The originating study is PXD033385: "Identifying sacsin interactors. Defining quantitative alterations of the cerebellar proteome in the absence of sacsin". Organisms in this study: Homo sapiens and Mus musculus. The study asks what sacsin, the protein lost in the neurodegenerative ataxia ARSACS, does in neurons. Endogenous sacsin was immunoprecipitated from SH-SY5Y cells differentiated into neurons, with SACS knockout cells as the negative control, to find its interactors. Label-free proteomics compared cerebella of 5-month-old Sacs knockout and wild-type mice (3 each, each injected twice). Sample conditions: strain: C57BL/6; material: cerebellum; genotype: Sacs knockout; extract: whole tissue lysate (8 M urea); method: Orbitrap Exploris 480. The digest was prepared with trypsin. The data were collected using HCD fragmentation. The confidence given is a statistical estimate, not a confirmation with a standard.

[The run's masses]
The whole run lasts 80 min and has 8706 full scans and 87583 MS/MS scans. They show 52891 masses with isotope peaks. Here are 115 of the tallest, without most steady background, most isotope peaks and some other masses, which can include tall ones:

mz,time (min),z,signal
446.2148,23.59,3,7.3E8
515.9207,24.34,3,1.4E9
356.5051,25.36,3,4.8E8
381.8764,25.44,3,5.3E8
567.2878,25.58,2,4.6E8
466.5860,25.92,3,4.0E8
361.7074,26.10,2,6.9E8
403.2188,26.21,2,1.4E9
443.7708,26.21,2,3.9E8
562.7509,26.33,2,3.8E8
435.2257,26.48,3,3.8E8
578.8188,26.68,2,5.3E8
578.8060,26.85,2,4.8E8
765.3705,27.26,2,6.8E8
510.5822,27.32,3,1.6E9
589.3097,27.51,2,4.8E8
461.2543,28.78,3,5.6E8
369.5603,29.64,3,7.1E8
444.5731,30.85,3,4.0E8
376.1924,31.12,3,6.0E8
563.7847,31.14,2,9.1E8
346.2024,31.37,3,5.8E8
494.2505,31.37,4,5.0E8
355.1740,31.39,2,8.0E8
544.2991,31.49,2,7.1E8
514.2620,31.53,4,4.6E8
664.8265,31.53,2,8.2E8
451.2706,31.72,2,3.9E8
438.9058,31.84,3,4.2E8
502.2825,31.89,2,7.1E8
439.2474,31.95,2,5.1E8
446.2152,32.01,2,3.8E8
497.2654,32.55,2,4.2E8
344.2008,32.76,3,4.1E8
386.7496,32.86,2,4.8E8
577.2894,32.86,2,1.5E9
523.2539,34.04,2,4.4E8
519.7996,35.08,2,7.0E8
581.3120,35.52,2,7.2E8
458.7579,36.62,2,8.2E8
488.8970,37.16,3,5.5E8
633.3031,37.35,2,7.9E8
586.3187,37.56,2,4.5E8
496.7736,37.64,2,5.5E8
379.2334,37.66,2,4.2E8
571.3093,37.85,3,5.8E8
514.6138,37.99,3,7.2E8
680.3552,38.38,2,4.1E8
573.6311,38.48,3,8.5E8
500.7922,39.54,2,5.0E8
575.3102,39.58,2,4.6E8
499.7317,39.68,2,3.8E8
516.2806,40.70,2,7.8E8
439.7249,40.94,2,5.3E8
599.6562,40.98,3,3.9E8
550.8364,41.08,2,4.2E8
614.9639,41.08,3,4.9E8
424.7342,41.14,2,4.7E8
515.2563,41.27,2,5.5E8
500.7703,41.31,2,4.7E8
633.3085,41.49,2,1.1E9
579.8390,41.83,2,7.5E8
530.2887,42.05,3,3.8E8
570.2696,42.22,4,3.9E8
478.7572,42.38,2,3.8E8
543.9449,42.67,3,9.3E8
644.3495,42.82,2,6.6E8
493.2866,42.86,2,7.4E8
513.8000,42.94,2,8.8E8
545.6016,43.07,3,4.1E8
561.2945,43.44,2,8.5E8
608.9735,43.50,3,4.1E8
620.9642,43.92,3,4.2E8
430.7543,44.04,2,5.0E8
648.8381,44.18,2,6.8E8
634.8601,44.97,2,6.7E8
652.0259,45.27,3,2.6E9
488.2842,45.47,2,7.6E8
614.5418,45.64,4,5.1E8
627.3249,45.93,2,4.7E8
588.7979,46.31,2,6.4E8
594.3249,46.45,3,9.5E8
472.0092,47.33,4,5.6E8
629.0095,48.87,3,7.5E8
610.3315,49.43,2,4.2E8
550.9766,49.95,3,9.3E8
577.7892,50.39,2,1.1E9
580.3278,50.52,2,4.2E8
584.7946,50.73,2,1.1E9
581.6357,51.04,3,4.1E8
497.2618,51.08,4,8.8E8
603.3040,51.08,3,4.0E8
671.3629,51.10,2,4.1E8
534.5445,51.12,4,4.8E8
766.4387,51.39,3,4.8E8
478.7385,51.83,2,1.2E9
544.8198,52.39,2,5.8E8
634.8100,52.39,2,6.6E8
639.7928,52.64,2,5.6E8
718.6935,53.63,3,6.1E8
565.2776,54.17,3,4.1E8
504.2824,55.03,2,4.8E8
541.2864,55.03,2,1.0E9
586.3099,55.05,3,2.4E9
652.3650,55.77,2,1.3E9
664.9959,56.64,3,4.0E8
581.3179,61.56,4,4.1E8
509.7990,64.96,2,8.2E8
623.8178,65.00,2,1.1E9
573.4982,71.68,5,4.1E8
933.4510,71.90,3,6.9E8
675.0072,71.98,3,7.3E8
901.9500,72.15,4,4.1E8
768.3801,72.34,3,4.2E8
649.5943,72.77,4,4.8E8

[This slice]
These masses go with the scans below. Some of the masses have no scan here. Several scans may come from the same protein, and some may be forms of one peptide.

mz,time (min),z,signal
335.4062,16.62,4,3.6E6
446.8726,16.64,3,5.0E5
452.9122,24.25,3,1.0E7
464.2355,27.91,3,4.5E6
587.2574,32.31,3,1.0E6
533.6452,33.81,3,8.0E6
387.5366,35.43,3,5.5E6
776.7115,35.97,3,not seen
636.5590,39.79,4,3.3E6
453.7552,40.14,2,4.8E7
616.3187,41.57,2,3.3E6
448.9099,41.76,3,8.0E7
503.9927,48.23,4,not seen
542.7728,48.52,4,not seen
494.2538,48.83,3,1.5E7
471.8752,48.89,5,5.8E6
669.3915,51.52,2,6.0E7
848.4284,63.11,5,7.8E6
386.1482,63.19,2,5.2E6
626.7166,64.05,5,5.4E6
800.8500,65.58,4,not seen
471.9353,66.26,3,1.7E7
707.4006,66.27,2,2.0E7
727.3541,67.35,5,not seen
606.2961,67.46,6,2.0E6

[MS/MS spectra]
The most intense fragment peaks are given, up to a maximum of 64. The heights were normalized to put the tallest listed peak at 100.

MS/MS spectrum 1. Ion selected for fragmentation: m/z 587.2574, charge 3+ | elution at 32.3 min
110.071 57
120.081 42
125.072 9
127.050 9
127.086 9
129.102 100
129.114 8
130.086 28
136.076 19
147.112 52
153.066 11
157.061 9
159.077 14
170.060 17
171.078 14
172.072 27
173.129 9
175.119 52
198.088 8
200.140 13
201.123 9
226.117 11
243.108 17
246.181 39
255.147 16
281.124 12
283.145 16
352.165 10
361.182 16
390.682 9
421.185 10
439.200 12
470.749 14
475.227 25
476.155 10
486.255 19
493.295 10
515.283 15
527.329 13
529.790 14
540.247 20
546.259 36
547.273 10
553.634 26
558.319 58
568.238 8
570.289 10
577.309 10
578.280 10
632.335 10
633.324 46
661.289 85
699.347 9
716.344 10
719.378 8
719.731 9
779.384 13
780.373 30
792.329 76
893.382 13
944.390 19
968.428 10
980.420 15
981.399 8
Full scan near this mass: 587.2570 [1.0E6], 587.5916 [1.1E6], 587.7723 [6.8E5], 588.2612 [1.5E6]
Peak assignments: 175.119 (y1 +R); 361.182 (y3 +GE); 475.227 (y4 +N); 546.259 (y5 +A); 661.289 (y6 +D); 792.329 (y7 +M); 893.382 (y8 +T); 980.420 (y9 +S); 486.255 (b4); 633.324 (b5 +F); 390.682 (b6^2+ +M[Oxidation]); 968.428 (b8 +ST); 243.108 (internal ANG); 120.081 (imm(F)); 129.114 (imm(R))
Best hit: KLEDFM[Oxidation]STMDANGER
Match probability: 0.99
Protein: Spectrin beta chain (Sptbn2, Q68FG2)

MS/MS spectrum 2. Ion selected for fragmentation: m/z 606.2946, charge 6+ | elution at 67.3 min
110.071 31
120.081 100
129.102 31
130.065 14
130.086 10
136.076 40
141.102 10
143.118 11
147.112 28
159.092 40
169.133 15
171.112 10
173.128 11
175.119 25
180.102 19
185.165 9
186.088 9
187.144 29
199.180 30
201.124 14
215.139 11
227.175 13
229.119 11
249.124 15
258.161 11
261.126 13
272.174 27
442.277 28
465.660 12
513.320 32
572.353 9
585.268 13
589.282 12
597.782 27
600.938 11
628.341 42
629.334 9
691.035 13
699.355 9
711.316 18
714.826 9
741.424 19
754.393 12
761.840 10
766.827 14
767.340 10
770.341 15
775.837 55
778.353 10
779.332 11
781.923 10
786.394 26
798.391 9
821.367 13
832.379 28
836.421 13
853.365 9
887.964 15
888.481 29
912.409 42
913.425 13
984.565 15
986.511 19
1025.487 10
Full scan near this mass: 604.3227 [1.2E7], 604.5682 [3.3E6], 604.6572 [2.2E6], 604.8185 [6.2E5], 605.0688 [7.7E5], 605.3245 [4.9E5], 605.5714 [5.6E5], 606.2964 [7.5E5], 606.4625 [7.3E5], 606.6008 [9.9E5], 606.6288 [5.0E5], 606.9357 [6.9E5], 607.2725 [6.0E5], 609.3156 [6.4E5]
Peak assignments: 147.112 (y1 +K); 786.394 (y14^2+); 589.282 (b9^2+); 711.316 (b11^2+ +ED); 775.837 (b12^2+ +E); 832.379 (b13^2+ +I); 129.102 (y1-H2O); 130.086 (y1-NH3); 766.827 (b12-H2O^2+); 110.071 (imm(H)); 120.081 (imm(F)); 159.092 (imm(W))
Best hit: EQHQFHRDVEDEILWVTERLPM[Oxidation]ASSLEHGK
Match probability: 0.60
Protein: Spectrin beta chain (Sptbn2, Q68FG2), if the peptide is right

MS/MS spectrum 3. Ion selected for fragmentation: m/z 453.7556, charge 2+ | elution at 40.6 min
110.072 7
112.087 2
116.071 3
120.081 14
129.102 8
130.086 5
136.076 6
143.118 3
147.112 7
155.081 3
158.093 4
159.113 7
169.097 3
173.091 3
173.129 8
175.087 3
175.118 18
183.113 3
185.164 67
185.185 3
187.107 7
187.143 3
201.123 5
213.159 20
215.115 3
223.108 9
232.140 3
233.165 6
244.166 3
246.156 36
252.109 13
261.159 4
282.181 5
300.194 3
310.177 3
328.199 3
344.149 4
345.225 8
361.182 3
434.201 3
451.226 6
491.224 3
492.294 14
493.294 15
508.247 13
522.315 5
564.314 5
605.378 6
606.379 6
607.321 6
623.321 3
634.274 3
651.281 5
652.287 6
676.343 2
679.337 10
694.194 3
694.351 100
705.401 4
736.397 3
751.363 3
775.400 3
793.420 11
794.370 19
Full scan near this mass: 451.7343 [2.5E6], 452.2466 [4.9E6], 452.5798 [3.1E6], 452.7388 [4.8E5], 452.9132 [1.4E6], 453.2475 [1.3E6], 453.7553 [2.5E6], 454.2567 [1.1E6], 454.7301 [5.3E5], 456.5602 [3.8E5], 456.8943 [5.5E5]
Peak assignments: 175.118 (y1 +R); 246.156 (y2 +A); 361.182 (y3 +D); 508.247 (y4 +F); 607.321 (y5 +V); 694.351 (y6 +S); 793.420 (y7 +V); 213.159 (b2 +LV); 300.194 (b3 +S); 158.093 (y1-NH3); 491.224 (y4-NH3); 676.343 (y6-H2O); 775.400 (y7-H2O); 282.181 (b3-H2O); 185.164 (a2); 159.113 (internal VS-CO); 169.097 (internal VS-H2O); 187.107 (internal VS); 112.087 (imm(R-NH3)); 120.081 (imm(F))
Best hit: LVSVFDAR
Match probability: 0.99
Protein: E3 ubiquitin-protein ligase HECW1 (Hecw1, Q8K4P8) (or a close relative)
Further peaks fit a co-eluting peptide: HNPTSNVLFLGR [z=3] - 232.140 (y2); 252.109 (b2); 345.225 (y3); 492.294 (y4); 605.378 (y5); 651.281 (b6)

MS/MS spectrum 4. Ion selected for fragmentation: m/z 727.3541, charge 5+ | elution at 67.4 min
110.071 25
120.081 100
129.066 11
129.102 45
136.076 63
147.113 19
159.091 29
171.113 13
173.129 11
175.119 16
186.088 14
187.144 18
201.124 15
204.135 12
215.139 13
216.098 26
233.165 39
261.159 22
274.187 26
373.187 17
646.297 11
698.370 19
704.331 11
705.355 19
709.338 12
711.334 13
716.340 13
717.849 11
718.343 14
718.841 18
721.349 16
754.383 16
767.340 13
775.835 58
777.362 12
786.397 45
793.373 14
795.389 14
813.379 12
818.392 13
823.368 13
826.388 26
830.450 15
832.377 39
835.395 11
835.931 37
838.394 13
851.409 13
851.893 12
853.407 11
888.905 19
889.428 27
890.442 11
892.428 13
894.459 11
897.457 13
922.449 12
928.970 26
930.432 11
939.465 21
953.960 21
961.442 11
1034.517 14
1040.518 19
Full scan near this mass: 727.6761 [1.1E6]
Peak assignments: 147.113 (y1 +K); 204.135 (y2 +G); 786.397 (y14^2+); 835.931 (y15^2+ +V); 928.970 (y16^2+ +W); 775.835 (b12^2+); 832.377 (b13^2+ +I); 129.102 (y1-H2O); 823.368 (b13-H2O^2+); 110.071 (imm(H)); 120.081 (imm(F)); 159.091 (imm(W))
Best hit: EQHQFHRDVEDEILWVTERLPM[Oxidation]ASSLEHGK
Match probability: 0.60
Protein: Spectrin beta chain (Sptbn2, Q68FG2), if the peptide is right

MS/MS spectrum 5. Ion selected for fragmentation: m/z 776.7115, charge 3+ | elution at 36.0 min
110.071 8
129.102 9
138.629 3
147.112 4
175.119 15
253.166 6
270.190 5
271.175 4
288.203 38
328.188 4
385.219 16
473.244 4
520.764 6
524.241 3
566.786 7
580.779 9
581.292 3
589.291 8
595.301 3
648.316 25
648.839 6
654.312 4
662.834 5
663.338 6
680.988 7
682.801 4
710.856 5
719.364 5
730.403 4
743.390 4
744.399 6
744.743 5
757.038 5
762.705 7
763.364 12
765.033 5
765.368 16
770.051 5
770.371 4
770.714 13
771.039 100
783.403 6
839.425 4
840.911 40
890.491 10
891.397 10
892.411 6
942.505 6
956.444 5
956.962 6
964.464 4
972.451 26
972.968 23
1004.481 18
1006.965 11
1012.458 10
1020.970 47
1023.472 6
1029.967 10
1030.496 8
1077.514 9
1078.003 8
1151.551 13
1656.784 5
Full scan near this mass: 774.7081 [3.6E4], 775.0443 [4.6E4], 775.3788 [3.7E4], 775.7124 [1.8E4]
Peak assignments: 175.119 (y1 +R); 288.203 (y2 +L); 648.316 (y5 +CQE); 891.397 (y7 +QD); 1004.481 (y8 +L); 1151.551 (y9 +F); 972.451 (y15^2+); 1029.967 (y16^2+ +D); 270.190 (b2 +LR); 385.219 (b3 +D); 328.188 (b5^2+ +NR); 520.764 (b8^2+ +EQQ); 589.291 (b9^2+ +H); 662.834 (b10^2+ +F); 719.364 (b11^2+ +L); 783.403 (b12^2+ +Q); 840.911 (b13^2+ +D); 892.411 (b14^2+ +C); 956.444 (b15^2+ +Q); 1020.970 (b16^2+ +E); 1077.514 (b17^2+ +L); 271.175 (y2-NH3); 253.166 (b2-NH3); 580.779 (b9-NH3^2+); 654.312 (b10-NH3^2+); 710.856 (b11-NH3^2+); 1012.458 (b16-NH3^2+); 770.714 (prec-H2O^3+); 771.039 (prec-NH3^3+); 110.071 (imm(H)); 663.338 (b10^2+ iso1)
Best hit: LRDNREQQHFLQDCQELR
Match probability: 0.99
Protein: Spectrin beta chain (Sptbn2, Q68FG2)

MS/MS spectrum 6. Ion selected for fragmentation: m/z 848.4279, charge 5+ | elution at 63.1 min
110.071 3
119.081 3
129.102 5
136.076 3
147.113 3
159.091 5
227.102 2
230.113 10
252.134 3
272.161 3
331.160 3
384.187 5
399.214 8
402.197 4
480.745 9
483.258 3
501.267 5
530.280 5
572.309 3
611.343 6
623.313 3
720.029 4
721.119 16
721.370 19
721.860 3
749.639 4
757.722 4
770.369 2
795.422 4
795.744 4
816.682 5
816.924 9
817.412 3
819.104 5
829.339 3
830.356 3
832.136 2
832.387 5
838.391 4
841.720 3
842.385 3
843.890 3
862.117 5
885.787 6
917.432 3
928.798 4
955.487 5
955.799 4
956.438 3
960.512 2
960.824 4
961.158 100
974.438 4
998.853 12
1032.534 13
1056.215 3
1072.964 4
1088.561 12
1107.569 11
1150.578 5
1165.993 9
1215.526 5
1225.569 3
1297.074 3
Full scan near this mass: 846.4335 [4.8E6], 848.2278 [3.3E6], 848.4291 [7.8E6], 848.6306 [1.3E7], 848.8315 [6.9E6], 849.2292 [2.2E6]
Peak assignments: 720.029 (y19^3+); 757.722 (y20^3+ +L); 795.422 (y21^3+ +L); 819.104 (y22^3+ +A); 862.117 (y23^3+ +E); 885.787 (y24^3+ +A); 928.798 (y25^3+ +E); 961.158 (y26^3+ +P); 998.853 (y27^3+ +L); 1032.534 (y28^3+ +T); 1056.215 (y29^3+ +A); 1088.561 (y30^3+ +P); 1107.569 (y31^3+ +G); 1150.578 (y32^3+ +E); 230.113 (b2 +TQ); 331.160 (b3 +T); 402.197 (b4 +A); 501.267 (b5 +V); 572.309 (b6 +A); 917.432 (b9 +SEE); 974.438 (b10 +G); 384.187 (b4-H2O); 483.258 (b5-H2O); 770.369 (b8-H2O); 956.438 (b10-H2O); 1225.569 (b13-H2O); 227.102 (internal PE); 272.161 (internal TAV); 110.071 (imm(H)); 136.076 (imm(Y))
Best hit: TQTAVASEEGPATLPEAEALLAQHAALRGEVERAQSEYSR isolated at M+1
Match probability: 0.90
Protein: Spectrin beta chain (Sptbn2, Q68FG2)

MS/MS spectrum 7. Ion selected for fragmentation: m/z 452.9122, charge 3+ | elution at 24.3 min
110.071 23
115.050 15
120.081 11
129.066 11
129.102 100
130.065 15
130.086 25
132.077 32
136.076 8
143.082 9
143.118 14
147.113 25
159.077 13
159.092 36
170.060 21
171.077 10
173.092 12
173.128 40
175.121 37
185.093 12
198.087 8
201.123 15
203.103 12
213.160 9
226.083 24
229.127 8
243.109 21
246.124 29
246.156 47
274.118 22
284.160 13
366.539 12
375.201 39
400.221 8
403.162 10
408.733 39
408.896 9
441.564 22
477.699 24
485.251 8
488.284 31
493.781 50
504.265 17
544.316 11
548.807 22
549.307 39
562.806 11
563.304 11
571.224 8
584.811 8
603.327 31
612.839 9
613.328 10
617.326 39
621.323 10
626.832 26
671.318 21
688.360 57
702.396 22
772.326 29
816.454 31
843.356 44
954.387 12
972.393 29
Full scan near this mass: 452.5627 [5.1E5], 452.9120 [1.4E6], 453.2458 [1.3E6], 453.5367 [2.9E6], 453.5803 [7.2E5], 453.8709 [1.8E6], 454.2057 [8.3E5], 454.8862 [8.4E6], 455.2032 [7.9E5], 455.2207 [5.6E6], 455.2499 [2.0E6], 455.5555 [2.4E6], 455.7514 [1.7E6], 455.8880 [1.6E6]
Peak assignments: 175.121 (y1 +R); 246.156 (y2 +A); 375.201 (y3 +E); 488.284 (y4 +I); 617.326 (y5 +E); 688.360 (y6 +A); 816.454 (y7 +K); 408.733 (y7^2+); 493.781 (y9^2+ +GI); 243.109 (b2 +NQ); 229.127 (y2-NH3); 400.221 (y7-NH3^2+); 548.807 (y10-H2O^2+); 549.307 (y10-NH3^2+); 612.839 (y11-H2O^2+); 613.328 (y11-NH3^2+); 226.083 (b2-NH3)
Best hit: NQQGIKAEIEAR
Match probability: 0.99
Protein: Spectrin beta chain (Sptbn2, Q68FG2)

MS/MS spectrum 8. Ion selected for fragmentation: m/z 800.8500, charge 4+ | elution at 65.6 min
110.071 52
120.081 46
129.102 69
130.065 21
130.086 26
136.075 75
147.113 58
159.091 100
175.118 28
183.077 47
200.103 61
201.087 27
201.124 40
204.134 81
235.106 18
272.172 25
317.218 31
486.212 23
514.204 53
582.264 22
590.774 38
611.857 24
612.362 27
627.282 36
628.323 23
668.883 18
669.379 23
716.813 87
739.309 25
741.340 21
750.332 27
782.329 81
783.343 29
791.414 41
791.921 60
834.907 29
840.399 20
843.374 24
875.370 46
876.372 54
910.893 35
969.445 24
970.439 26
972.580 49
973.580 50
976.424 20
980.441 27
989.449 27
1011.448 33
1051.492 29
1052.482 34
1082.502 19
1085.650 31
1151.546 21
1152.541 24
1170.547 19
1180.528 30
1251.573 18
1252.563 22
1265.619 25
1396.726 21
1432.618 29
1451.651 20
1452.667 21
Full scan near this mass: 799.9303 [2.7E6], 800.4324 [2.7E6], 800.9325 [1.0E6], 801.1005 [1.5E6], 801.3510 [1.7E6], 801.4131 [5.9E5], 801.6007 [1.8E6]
Peak assignments: 147.113 (y1 +K); 739.309 (y6); 876.372 (y7 +H); 989.449 (y8 +L); 1432.618 (y12); 716.813 (y12^2+); 782.329 (y13^2+ +M); 875.370 (y14^2+ +W); 910.893 (y15^2+ +A); 200.103 (b2 +AQ); 980.441 (b8); 1051.492 (b9 +A); 1180.528 (b10 +E); 590.774 (b10^2+); 1251.573 (b11 +A); 1451.651 (b13 +EA); 129.102 (y1-H2O); 130.086 (y1-NH3); 750.332 (y13-CH4SO^2+); 843.374 (y14-CH4SO^2+); 183.077 (b2-NH3); 582.264 (b10-NH3^2+); 1152.541 (a10); 201.087 (internal AE); 110.071 (imm(H)); 120.081 (imm(F)); 136.075 (imm(Y)); 159.091 (imm(W)); 1452.667 (b13 iso1)
Best hit: AQQFYRDAAEAEAWMGEQELHMM[Oxidation]GQEK
Match probability: 0.60
Other candidates: AQQFYRDAAEAEAWMGEQELHM[Oxidation]MGQEK (prob. 0.35)
The doubt is over which residue is modified.
Protein: Spectrin beta chain (Sptbn2, Q68FG2)
Further peaks fit a co-eluting peptide: DFNHINVELSLLGK [z=2] - 204.134 (y2); 317.218 (y3); 514.204 (b4); 627.282 (b5); 840.399 (b7); 969.445 (b8); 1085.650 (y10)

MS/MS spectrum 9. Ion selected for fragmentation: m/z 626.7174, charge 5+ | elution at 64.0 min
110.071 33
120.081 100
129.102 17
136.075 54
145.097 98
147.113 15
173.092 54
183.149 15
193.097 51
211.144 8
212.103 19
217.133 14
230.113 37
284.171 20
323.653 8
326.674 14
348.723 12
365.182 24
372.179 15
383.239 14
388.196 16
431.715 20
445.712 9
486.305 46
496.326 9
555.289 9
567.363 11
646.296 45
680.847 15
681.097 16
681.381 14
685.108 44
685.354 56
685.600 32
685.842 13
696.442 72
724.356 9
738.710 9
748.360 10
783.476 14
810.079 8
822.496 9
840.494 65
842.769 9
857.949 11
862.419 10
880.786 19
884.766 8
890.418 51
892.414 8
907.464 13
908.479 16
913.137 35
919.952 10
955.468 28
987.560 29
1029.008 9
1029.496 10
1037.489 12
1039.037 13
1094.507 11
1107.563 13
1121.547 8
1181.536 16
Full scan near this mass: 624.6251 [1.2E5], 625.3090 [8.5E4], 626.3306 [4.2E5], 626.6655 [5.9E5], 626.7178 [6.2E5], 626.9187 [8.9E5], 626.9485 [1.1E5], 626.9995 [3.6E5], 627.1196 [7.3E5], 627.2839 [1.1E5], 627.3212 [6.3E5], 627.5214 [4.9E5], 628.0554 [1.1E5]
Peak assignments: 147.113 (y1 +K); 284.171 (y2 +H); 383.239 (y3 +V); 496.326 (y4 +I); 567.363 (y5 +A); 857.949 (y15^2+); 908.479 (y16^2+ +T); 1039.037 (y18^2+ +NF); 1107.563 (y19^2+ +H); 738.710 (y19^3+); 842.769 (y22^3+ +VNV); 880.786 (y23^3+ +N); 913.137 (y24^3+ +P); 173.092 (b2 +TA); 230.113 (b3 +G); 129.102 (y1-H2O); 212.103 (b3-H2O); 145.097 (a2); 110.071 (imm(H)); 120.081 (imm(F)); 136.075 (imm(Y))
Best hit: TAGYPNVNVHNFTTSWRDGLAFNAIVHK
Match probability: 0.99
Protein: Spectrin beta chain (Sptbn2, Q68FG2)
Further peaks fit a co-eluting peptide: TRLDC[Carbamidomethyl]PFFGSPIPTLR [z=3] - 486.305 (y4); 646.296 (b5); 696.442 (y6); 783.476 (y7); 840.494 (y8); 890.418 (b7); 987.560 (y9); 1037.489 (b8); 1094.507 (b9); 1181.536 (b10)

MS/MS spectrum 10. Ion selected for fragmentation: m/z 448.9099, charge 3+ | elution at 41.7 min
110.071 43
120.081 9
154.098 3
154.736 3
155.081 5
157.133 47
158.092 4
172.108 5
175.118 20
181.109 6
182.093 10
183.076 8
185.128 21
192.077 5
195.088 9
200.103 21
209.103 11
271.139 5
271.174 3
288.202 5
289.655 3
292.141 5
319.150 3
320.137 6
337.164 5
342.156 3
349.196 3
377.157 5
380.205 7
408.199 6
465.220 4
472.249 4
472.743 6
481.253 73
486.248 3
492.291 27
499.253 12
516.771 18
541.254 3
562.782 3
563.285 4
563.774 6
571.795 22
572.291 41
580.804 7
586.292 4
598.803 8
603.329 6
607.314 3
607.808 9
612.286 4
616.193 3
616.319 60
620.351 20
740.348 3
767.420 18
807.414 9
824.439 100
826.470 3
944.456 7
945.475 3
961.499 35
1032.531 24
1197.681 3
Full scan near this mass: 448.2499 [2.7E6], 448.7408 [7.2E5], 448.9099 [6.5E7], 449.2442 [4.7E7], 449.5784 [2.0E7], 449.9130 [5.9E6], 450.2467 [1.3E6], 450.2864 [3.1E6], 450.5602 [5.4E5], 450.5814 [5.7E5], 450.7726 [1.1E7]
Peak assignments: 175.118 (y1 +R); 288.202 (y2 +L); 492.291 (y4 +GF); 620.351 (y5 +Q); 767.420 (y6 +F); 824.439 (y7 +G); 961.499 (y8 +H); 481.253 (y8^2+); 1032.531 (y9 +A); 516.771 (y9^2+); 580.804 (y10^2+ +Q); 616.319 (y11^2+ +A); 185.128 (b2 +LA); 289.655 (b6^2+); 158.092 (y1-NH3); 271.174 (y2-NH3); 603.329 (y5-NH3); 807.414 (y7-NH3); 472.743 (y8-NH3^2+); 572.291 (y10-NH3^2+); 607.808 (y11-NH3^2+); 157.133 (a2); 172.108 (internal AQ-CO); 181.109 (internal AH-CO); 195.088 (internal HG); 200.103 (internal AQ); 209.103 (internal AH); 271.139 (internal AQA); 337.164 (internal QAH); 342.156 (internal HGF); 408.199 (internal AQAH); 110.071 (imm(H)); 120.081 (imm(F))
Best hit: LAQAHGFQGFLR
Match probability: 0.99
Protein: Spectrin beta chain (Sptbn2, Q68FG2)

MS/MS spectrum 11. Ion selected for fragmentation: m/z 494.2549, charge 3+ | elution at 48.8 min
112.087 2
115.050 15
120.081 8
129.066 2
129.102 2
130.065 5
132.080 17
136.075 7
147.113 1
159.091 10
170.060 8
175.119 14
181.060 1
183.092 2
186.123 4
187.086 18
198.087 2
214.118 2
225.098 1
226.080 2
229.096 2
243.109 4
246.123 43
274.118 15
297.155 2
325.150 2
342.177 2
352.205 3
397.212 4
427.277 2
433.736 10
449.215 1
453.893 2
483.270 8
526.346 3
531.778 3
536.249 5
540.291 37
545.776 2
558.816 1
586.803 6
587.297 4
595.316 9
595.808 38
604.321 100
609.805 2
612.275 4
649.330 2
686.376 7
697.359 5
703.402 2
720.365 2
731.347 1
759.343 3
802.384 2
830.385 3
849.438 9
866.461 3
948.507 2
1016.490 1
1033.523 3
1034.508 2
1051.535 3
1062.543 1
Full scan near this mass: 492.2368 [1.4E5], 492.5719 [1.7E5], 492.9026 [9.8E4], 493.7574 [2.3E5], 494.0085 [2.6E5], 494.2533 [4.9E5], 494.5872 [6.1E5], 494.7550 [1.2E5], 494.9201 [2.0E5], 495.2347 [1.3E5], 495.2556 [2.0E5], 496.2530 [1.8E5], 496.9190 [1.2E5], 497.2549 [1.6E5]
Peak assignments: 175.119 (y1 +R); 703.402 (y5); 352.205 (y5^2+); 866.461 (y6 +Y); 433.736 (y6^2+); 483.270 (y7^2+ +V); 540.291 (y8^2+ +N); 604.321 (y9^2+ +Q); 697.359 (y10^2+ +W); 274.118 (b2 +SW); 427.277 (y3-NH3); 526.346 (y4-NH3); 686.376 (y5-NH3); 849.438 (y6-NH3); 948.507 (y7-NH3); 1062.543 (y8-NH3); 531.778 (y8-NH3^2+); 595.808 (y9-NH3^2+); 246.123 (a2); 186.123 (internal NV-CO); 214.118 (internal NV); 243.109 (internal QN); 342.177 (internal QNV); 112.087 (imm(R-NH3)); 136.075 (imm(Y)); 159.091 (imm(W))
Best hit: SWQNVYC[Carbamidomethyl]VLRR
Match probability: 0.99
Protein: Spectrin beta chain (Sptbn2, Q68FG2)
Further peaks fit a co-eluting peptide: REYYFAITMER [z=3] - 449.215 (b3); 536.249 (y4); 612.275 (b4); 649.330 (y5); 720.365 (y6); 759.343 (b5); 830.385 (b6)

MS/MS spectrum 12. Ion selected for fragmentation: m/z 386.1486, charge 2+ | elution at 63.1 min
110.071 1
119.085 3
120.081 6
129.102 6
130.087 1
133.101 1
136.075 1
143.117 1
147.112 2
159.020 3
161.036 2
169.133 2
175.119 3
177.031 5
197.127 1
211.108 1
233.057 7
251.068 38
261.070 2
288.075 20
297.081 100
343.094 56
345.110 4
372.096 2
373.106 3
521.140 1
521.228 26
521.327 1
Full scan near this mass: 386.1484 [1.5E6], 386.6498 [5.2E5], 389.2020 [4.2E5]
Peak assignments: no assignments
Best hit: no reliable match

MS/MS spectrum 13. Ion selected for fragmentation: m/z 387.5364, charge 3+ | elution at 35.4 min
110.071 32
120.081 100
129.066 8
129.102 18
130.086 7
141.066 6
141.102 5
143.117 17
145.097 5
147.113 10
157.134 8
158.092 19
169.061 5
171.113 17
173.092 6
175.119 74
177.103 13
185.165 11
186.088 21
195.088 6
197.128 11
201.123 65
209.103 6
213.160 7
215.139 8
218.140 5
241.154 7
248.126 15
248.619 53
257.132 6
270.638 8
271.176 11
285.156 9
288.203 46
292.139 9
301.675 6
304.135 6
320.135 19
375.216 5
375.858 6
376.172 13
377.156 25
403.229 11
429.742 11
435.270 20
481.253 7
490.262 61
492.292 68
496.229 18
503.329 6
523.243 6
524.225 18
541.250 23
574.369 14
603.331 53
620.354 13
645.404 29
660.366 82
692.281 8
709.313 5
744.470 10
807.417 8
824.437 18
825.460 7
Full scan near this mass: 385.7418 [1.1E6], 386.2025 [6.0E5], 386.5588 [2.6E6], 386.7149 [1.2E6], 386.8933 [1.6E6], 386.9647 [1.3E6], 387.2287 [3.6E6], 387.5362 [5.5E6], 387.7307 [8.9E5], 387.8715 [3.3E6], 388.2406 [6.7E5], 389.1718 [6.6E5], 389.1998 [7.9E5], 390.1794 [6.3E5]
Compared with scan 10, this peptide measures about 184.12 Da lighter. Shared peaks include that scan's y1, y2, y4, y5, y7 and y8^2+.
Peak assignments: 175.119 (y1 +R); 288.203 (y2 +L); 435.270 (y3 +F); 218.140 (y3^2+); 492.292 (y4 +G); 620.354 (y5 +Q); 824.437 (y7 +GF); 481.253 (y8^2+ +H); 541.250 (b5); 158.092 (y1-NH3); 271.176 (y2-NH3); 603.331 (y5-NH3); 807.417 (y7-NH3); 320.135 (b3-NH3); 376.172 (b4-H2O); 377.156 (b4-NH3); 523.243 (b5-H2O); 524.225 (b5-NH3); 709.313 (b7-NH3); 186.088 (internal QG); 195.088 (internal HG); 209.103 (internal AH); 110.071 (imm(H)); 120.081 (imm(F))
Best hit: QAHGFQGFLR
Match probability: 0.99
Protein: Spectrin beta chain (Sptbn2, Q68FG2)

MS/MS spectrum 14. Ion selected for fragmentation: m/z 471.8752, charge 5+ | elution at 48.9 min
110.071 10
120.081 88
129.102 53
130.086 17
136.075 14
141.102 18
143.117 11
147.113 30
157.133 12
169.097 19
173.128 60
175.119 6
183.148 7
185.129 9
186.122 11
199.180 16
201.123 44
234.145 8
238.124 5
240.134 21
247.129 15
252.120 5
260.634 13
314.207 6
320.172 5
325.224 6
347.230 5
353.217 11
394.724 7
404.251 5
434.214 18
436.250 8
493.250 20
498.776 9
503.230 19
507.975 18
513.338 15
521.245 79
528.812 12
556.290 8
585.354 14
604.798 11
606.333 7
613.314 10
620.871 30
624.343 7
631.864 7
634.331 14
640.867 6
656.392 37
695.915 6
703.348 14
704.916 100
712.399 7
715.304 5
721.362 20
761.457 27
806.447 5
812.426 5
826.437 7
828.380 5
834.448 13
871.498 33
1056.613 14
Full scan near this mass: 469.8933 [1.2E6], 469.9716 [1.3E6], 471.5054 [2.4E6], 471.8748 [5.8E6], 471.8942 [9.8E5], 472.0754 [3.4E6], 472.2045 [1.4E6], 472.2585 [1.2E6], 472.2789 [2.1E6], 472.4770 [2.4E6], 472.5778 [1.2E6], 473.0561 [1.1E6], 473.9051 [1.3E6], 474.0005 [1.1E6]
Peak assignments: 147.113 (y1 +K); 234.145 (y2 +S); 404.251 (y4 +VA); 871.498 (y8); 436.250 (y8^2+); 1056.613 (y10 +GK); 528.812 (y10^2+); 585.354 (y11^2+ +L); 620.871 (y12^2+ +A); 656.392 (y13^2+ +A); 704.916 (y14^2+ +P); 761.457 (y15^2+ +L); 507.975 (y15^3+); 320.172 (b2 +RY); 434.214 (b3 +N); 521.245 (b4 +S); 634.331 (b5 +L); 721.362 (b6 +S); 834.448 (b7 +I); 129.102 (y1-H2O); 130.086 (y1-NH3); 695.915 (y14-H2O^2+); 503.230 (b4-H2O); 252.120 (b4-H2O^2+); 703.348 (b6-H2O); 493.250 (a4); 606.333 (a5); 806.447 (a7); 141.102 (internal PA-CO); 157.133 (internal AL-CO); 169.097 (internal PA); 173.128 (internal SL-CO); 185.129 (internal AL); 186.122 (internal GK); 201.123 (internal SL); 240.134 (internal PAA); 314.207 (internal LSI); 325.224 (internal KPV); 353.217 (internal LPAA); 136.075 (imm(Y))
Best hit: RYNSLSILPAALGKPVRDVASK
Match probability: 0.99
Protein: Prostamide/prostaglandin F synthase (Prxl2b, Q9DB60)

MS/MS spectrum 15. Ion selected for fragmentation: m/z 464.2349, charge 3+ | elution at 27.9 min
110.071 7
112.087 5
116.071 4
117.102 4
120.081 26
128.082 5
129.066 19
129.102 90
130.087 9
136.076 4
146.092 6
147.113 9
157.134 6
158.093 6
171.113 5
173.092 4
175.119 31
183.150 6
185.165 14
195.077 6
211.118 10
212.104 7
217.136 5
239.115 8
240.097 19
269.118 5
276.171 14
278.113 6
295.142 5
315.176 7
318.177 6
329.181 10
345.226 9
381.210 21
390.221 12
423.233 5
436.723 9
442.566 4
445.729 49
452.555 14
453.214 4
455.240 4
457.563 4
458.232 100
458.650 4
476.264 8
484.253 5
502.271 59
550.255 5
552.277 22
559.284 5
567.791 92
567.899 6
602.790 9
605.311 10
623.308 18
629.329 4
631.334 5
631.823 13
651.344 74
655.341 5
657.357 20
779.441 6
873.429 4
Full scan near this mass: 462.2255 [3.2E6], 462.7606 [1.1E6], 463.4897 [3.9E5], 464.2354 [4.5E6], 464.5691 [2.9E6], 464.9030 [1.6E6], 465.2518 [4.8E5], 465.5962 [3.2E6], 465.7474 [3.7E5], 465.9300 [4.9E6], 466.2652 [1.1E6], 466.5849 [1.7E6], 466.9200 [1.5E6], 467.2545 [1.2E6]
Peak assignments: 175.119 (y1 +R); 345.226 (y3 +AV); 476.264 (y4 +M); 605.311 (y5 +E); 381.210 (y6^2+ +R); 445.729 (y7^2+ +E); 502.271 (y8^2+ +L); 567.791 (y9^2+ +M); 631.823 (y10^2+ +Q); 158.093 (y1-NH3); 873.429 (y7-NH3); 436.723 (y7-H2O^2+); 559.284 (y9-NH3^2+); 623.308 (y10-NH3^2+); 239.115 (b2-H2O); 240.097 (b2-NH3); 550.255 (b9-H2O^2+); 458.232 (prec-H2O^3+); 171.113 (internal AV); 112.087 (imm(R-NH3))
Best hit: QQMLEREMAVR
Match probability: 0.99
Protein: Spectrin beta chain (Sptbn2, Q68FG2)
Further peaks fit a co-eluting peptide: FKVETFR [z=2] - 276.171 (b2); 423.233 (y3); 552.277 (y4); 651.344 (y5); 779.441 (y6)

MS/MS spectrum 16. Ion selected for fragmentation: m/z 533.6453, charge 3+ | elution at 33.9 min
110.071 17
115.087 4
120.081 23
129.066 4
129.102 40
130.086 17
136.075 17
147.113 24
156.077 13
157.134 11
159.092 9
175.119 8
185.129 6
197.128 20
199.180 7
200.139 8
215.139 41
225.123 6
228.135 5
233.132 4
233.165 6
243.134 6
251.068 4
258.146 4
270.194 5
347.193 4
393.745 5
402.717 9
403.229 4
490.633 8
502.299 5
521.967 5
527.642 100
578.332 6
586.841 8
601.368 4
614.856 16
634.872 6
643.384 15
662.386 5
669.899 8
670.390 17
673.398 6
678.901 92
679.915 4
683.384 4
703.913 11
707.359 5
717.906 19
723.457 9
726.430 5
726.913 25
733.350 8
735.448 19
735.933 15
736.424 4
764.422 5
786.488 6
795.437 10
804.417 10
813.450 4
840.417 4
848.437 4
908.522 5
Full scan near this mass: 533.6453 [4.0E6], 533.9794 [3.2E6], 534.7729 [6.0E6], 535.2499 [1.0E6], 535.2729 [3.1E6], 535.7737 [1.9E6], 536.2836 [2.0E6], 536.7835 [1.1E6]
Peak assignments: 147.113 (y1 +K); 673.398 (y5); 786.488 (y6 +L); 393.745 (y6^2+); 586.841 (y9^2+ +RTE); 643.384 (y10^2+ +L); 678.901 (y11^2+ +A); 735.448 (y12^2+ +L); 490.633 (y12^3+); 243.134 (b2 +EL); 813.450 (b7); 662.386 (b11^2+); 726.913 (b12^2+ +E); 129.102 (y1-H2O); 130.086 (y1-NH3); 258.146 (y2-H2O); 578.332 (y9-NH3^2+); 634.872 (y10-NH3^2+); 669.899 (y11-H2O^2+); 670.390 (y11-NH3^2+); 225.123 (b2-H2O); 795.437 (b7-H2O); 908.522 (b8-H2O); 717.906 (b12-H2O^2+); 215.139 (a2); 527.642 (prec-H2O^3+); 157.134 (internal LA-CO); 185.129 (internal LA); 270.194 (internal LR)
Best hit: ELALRTELIRQEK
Match probability: 0.99
Protein: Spectrin beta chain (Sptbn2, Q68FG2)

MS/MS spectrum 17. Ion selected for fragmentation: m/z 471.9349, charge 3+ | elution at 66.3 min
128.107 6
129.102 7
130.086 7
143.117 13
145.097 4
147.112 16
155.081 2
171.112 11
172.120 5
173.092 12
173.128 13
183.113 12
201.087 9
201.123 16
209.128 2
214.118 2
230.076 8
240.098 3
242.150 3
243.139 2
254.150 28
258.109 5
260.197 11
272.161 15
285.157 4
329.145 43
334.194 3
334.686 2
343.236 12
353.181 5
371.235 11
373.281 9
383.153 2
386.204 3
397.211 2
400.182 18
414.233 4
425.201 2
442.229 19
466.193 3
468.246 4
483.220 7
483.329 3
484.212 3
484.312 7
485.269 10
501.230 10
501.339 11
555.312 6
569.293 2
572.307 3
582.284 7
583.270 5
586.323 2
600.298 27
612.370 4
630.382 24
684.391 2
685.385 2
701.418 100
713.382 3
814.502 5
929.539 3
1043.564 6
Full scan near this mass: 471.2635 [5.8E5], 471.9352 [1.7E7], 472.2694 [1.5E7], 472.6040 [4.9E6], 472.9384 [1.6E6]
Peak assignments: 147.112 (y1 +K); 260.197 (y2 +L); 373.281 (y3 +L); 501.339 (y4 +Q); 630.382 (y5 +E); 701.418 (y6 +A); 814.502 (y7 +I); 929.539 (y8 +D); 1043.564 (y9 +N); 201.123 (b2 +VT); 272.161 (b3 +A); 485.269 (b5 +VN); 600.298 (b6 +D); 713.382 (b7 +I); 129.102 (y1-H2O); 130.086 (y1-NH3); 483.329 (y4-H2O); 484.312 (y4-NH3); 612.370 (y5-H2O); 684.391 (y6-NH3); 183.113 (b2-H2O); 254.150 (b3-H2O); 468.246 (b5-NH3); 582.284 (b6-H2O); 583.270 (b6-NH3); 173.128 (a2); 572.307 (a6); 685.385 (a7); 143.117 (internal AV-CO); 145.097 (internal TA-CO); 155.081 (internal TA-H2O); 171.112 (internal AV); 173.092 (internal TA); 201.087 (internal AE); 214.118 (internal VN); 230.076 (internal ND); 240.098 (internal EQ-H2O); 242.150 (internal QL); 258.109 (internal EQ); 285.157 (internal AVN); 329.145 (internal VND); 386.204 (internal TAVN); 400.182 (internal AVND); 442.229 (internal VNDI)
Best hit: VTAVNDIAEQLLK
Match probability: 0.99
Protein: Spectrin beta chain (Sptbn2, Q68FG2)

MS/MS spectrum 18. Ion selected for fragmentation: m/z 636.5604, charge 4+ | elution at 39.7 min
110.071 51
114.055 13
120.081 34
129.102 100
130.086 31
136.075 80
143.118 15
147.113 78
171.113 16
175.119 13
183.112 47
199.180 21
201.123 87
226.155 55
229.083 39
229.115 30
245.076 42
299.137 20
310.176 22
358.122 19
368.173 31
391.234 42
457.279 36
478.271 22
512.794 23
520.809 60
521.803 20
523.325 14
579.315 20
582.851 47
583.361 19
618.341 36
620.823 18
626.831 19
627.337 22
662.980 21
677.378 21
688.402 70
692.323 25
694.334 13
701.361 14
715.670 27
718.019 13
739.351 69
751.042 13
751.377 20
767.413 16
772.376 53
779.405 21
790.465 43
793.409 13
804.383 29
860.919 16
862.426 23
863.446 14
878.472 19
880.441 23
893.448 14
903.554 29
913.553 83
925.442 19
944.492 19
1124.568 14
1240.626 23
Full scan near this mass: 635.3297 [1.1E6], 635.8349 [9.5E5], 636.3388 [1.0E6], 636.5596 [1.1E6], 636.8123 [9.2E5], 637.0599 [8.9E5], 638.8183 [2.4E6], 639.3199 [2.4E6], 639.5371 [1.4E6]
Peak assignments: 147.113 (y1 +K); 779.405 (y6); 878.472 (y7 +V); 804.383 (y13^2+); 860.919 (y14^2+ +L); 925.442 (y15^2+ +E); 662.980 (y16^3+ +H); 715.670 (y18^3+ +AS); 739.351 (y19^3+ +A); 772.376 (y20^3+ +V); 229.115 (b2 +EV); 129.102 (y1-H2O); 130.086 (y1-NH3); 310.176 (b3-H2O); 201.123 (a2); 110.071 (imm(H)); 136.075 (imm(Y))
Best hit: EVVAASHELGQDYEHVTM[Oxidation]LRDK
Match probability: 0.90
Protein: Spectrin beta chain (Sptbn2, Q68FG2)

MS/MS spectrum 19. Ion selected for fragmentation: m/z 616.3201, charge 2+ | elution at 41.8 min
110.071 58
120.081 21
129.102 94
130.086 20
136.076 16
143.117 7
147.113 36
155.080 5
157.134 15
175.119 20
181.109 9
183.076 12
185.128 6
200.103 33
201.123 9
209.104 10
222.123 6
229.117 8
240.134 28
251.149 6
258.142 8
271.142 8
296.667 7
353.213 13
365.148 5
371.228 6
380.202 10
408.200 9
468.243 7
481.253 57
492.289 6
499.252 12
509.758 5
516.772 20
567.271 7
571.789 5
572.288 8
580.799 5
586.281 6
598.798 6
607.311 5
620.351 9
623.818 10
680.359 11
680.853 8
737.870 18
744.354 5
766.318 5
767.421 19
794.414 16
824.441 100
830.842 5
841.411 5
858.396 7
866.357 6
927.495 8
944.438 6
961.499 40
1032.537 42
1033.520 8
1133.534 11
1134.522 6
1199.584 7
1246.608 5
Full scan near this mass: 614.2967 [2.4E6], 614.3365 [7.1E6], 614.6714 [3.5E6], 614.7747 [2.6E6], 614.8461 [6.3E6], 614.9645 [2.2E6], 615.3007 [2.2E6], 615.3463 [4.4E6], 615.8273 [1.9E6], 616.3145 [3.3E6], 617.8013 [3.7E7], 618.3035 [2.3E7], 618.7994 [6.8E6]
Against scan 13, the neutral mass is about 71.04 Da heavier. The peaks in common include that scan's y1, y4, y5, y7 and y8^2+.
Peak assignments: 175.119 (y1 +R); 492.289 (y4 +GFL); 620.351 (y5 +Q); 767.421 (y6 +F); 824.441 (y7 +G); 961.499 (y8 +H); 481.253 (y8^2+); 1032.537 (y9 +A); 516.772 (y9^2+); 580.799 (y10^2+ +Q); 200.103 (b2 +AQ); 271.142 (b3 +A); 408.200 (b4 +H); 944.438 (b9); 572.288 (y10-NH3^2+); 183.076 (b2-NH3); 380.202 (a4); 607.311 (prec-H2O^2+); 181.109 (internal AH-CO); 209.104 (internal AH); 110.071 (imm(H)); 120.081 (imm(F))
Best hit: AQAHGFQGFLR
Match probability: 0.99
Protein: Spectrin beta chain (Sptbn2, Q68FG2)

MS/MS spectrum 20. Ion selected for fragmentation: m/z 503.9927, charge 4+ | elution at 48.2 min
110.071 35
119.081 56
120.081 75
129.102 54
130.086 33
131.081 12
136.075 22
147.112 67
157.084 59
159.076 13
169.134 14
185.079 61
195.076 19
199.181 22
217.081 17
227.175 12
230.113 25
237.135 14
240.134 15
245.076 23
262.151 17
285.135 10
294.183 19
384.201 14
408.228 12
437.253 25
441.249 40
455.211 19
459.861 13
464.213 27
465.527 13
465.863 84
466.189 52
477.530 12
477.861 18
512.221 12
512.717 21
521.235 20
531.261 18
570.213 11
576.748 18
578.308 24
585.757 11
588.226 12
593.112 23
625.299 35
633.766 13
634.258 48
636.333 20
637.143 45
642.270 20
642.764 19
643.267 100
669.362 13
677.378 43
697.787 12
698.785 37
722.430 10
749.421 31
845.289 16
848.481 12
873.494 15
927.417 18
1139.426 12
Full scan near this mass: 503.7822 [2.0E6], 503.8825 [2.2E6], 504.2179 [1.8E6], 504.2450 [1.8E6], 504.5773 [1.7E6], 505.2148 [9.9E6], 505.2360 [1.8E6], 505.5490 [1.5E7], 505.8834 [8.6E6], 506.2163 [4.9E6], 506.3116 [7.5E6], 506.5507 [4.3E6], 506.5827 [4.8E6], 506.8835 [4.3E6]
Peak assignments: 408.228 (y7^2+); 531.261 (y9^2+ +MD); 625.299 (y11^2+ +ST); 120.081 (imm(F))
Best hit: KLEDFMSTMDANGERIR
Match probability: 0.60
Protein: Spectrin beta chain (Sptbn2, Q68FG2), if the peptide is right

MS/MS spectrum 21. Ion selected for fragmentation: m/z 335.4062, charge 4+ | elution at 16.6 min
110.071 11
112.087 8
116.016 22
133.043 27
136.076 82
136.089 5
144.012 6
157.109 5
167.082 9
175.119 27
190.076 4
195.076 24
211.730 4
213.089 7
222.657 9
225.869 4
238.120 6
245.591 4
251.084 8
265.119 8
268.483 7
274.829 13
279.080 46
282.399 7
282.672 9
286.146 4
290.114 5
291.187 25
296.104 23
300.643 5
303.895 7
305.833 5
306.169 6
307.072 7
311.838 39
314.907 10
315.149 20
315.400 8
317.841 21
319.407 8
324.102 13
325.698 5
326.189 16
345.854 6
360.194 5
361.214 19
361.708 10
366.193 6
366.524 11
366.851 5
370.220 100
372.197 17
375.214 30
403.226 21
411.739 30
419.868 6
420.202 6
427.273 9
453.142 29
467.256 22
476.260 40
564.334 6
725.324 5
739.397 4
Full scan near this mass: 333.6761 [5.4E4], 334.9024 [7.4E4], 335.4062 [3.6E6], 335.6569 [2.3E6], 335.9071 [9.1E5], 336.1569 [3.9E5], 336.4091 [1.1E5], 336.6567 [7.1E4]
Peak assignments: 175.119 (y1 +R); 222.657 (y3^2+ +LR); 291.187 (y4^2+ +H); 370.220 (y6^2+ +AS); 324.102 (b2 +C[Carbamidomethyl]Y); 453.142 (b3 +E); 157.109 (y1-H2O); 427.273 (y3-NH3); 564.334 (y4-NH3); 282.672 (y4-NH3^2+); 325.698 (y5-H2O^2+); 326.189 (y5-NH3^2+); 361.214 (y6-H2O^2+); 361.708 (y6-NH3^2+); 133.043 (a1); 296.104 (a2); 319.407 (prec-CH4SO^4+); 110.071 (imm(H)); 112.087 (imm(R-NH3)); 136.076 (imm(Y))
Best hit: C[Carbamidomethyl]YEM[Oxidation]ASHLRR
Match probability: 0.99
Protein: Profilin-1 (Pfn1, P62962)

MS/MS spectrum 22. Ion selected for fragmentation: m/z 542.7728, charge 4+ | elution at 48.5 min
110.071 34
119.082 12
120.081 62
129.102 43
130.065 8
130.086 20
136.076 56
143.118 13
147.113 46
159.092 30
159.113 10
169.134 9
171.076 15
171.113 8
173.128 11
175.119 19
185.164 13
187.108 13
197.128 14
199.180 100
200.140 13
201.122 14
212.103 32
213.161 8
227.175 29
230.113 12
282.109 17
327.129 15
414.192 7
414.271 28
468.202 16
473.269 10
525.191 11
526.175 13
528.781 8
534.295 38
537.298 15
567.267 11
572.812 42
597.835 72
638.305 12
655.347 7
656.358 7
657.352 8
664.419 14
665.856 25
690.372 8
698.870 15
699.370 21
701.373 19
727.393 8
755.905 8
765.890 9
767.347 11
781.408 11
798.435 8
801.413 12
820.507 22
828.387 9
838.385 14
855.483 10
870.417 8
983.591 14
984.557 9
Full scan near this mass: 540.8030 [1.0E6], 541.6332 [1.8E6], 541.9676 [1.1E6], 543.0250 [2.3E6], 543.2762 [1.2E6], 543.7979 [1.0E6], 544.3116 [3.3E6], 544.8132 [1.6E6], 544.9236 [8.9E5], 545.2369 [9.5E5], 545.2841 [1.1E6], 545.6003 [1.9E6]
Peak assignments: 175.119 (y1 +R); 473.269 (y9^2+); 537.298 (y10^2+ +Q); 572.812 (y11^2+ +A); 665.856 (y12^2+ +W); 701.373 (y13^2+ +A); 765.890 (y14^2+ +E); 801.413 (y15^2+ +A); 468.202 (b4); 567.267 (b5 +V); 638.305 (b6 +A); 767.347 (b7 +E); 838.385 (b8 +A); 528.781 (y10-NH3^2+); 657.352 (y12-NH3^2+); 212.103 (internal SAA-H2O); 230.113 (internal SAA); 110.071 (imm(H)); 159.092 (imm(W))
Best hit: HMQAVAEAWAQLQGSSAARR
Match probability: 0.90
Protein: Spectrin beta chain (Sptbn2, Q68FG2)

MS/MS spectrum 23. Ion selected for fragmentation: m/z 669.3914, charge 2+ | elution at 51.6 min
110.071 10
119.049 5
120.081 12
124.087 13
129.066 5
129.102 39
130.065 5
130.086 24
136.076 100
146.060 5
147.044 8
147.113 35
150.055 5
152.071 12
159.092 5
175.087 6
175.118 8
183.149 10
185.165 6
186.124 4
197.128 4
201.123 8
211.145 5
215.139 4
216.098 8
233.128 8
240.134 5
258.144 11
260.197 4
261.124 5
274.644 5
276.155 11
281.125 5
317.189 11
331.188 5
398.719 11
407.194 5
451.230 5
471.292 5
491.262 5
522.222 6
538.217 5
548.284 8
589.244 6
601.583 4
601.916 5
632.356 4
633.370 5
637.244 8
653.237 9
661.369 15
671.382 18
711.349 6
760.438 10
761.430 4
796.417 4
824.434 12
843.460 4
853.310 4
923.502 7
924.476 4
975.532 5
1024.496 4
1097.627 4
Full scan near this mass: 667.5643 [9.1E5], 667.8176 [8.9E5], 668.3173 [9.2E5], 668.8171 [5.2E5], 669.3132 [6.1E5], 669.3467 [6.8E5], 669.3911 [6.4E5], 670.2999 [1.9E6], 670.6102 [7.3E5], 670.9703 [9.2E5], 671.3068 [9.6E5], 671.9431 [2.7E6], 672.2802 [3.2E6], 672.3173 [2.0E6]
Peak assignments: 147.113 (y1 +K); 260.197 (y2 +L); 258.144 (b2 +KE); 129.102 (y1-H2O); 130.086 (y1-NH3); 240.134 (b2-H2O); 110.071 (imm(H))
Best hit: KETDHIGALILK
Match probability: 0.30
Other candidates: PLVTHRFPLEK isolated at M+1 (prob. 0.10)
More than one peptide fits the precursor and some of the fragments.
Protein: Molecular chaperone MKKS (Mkks, Q9JI70), if the peptide is right

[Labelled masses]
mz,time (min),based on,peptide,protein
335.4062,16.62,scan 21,C[Carbamidomethyl]YEM[Oxidation]ASHLRR,Pfn1
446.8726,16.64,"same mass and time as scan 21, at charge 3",C[Carbamidomethyl]YEM[Oxidation]ASHLRR,Pfn1
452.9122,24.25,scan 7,NQQGIKAEIEAR,Sptbn2
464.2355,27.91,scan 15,QQMLEREMAVR,Sptbn2
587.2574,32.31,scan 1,KLEDFM[Oxidation]STMDANGER,Sptbn2
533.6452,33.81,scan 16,ELALRTELIRQEK,Sptbn2
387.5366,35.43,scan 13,QAHGFQGFLR,Sptbn2
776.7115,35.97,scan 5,LRDNREQQHFLQDCQELR,Sptbn2
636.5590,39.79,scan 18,EVVAASHELGQDYEHVTM[Oxidation]LRDK,Sptbn2
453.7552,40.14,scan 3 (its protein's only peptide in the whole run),LVSVFDAR,Hecw1 (or a close relative) (rests on one peptide)
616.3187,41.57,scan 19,AQAHGFQGFLR,Sptbn2
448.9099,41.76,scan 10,LAQAHGFQGFLR,Sptbn2
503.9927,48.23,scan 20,KLEDFMSTMDANGERIR (uncertain),"Sptbn2, if the peptide is right"
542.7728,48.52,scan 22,HMQAVAEAWAQLQGSSAARR,Sptbn2
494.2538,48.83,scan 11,SWQNVYC[Carbamidomethyl]VLRR,Sptbn2
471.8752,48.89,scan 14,RYNSLSILPAALGKPVRDVASK,Prxl2b
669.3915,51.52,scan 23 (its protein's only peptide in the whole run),KETDHIGALILK (only a guess),"Mkks, if the peptide is right (rests on one peptide)"
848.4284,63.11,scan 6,TQTAVASEEGPATLPEAEALLAQHAALRGEVERAQSEYSR isolated at M+1,Sptbn2
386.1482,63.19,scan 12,no label,-
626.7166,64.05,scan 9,TAGYPNVNVHNFTTSWRDGLAFNAIVHK,Sptbn2
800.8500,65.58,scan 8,AQQFYRDAAEAEAWMGEQELHMM[Oxidation]GQEK (site uncertain),Sptbn2
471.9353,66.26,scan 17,VTAVNDIAEQLLK,Sptbn2
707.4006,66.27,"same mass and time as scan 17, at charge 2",VTAVNDIAEQLLK,Sptbn2
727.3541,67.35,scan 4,EQHQFHRDVEDEILWVTERLPM[Oxidation]ASSLEHGK (uncertain),"Sptbn2, if the peptide is right"
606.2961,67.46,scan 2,EQHQFHRDVEDEILWVTERLPM[Oxidation]ASSLEHGK (uncertain),"Sptbn2, if the peptide is right"

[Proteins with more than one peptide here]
- Scans 1, 5, 6, 7, 8, 9, 10, 11, 13, 15, 16, 17, 18, 19 and 22: 15 peptides of Spectrin beta chain (Sptbn2, Q68FG2). These scans cover residues 190-217, 410-422, 908-920, 1084-1123, 1168-1179, 1213-1227, 1274-1291, 1425-1435, 1590-1616, 1714-1735, 1881-1900, 1948-1959 and 2242-2252 of its 2388 residues. Scans 2, 4 and 20 may belong here too.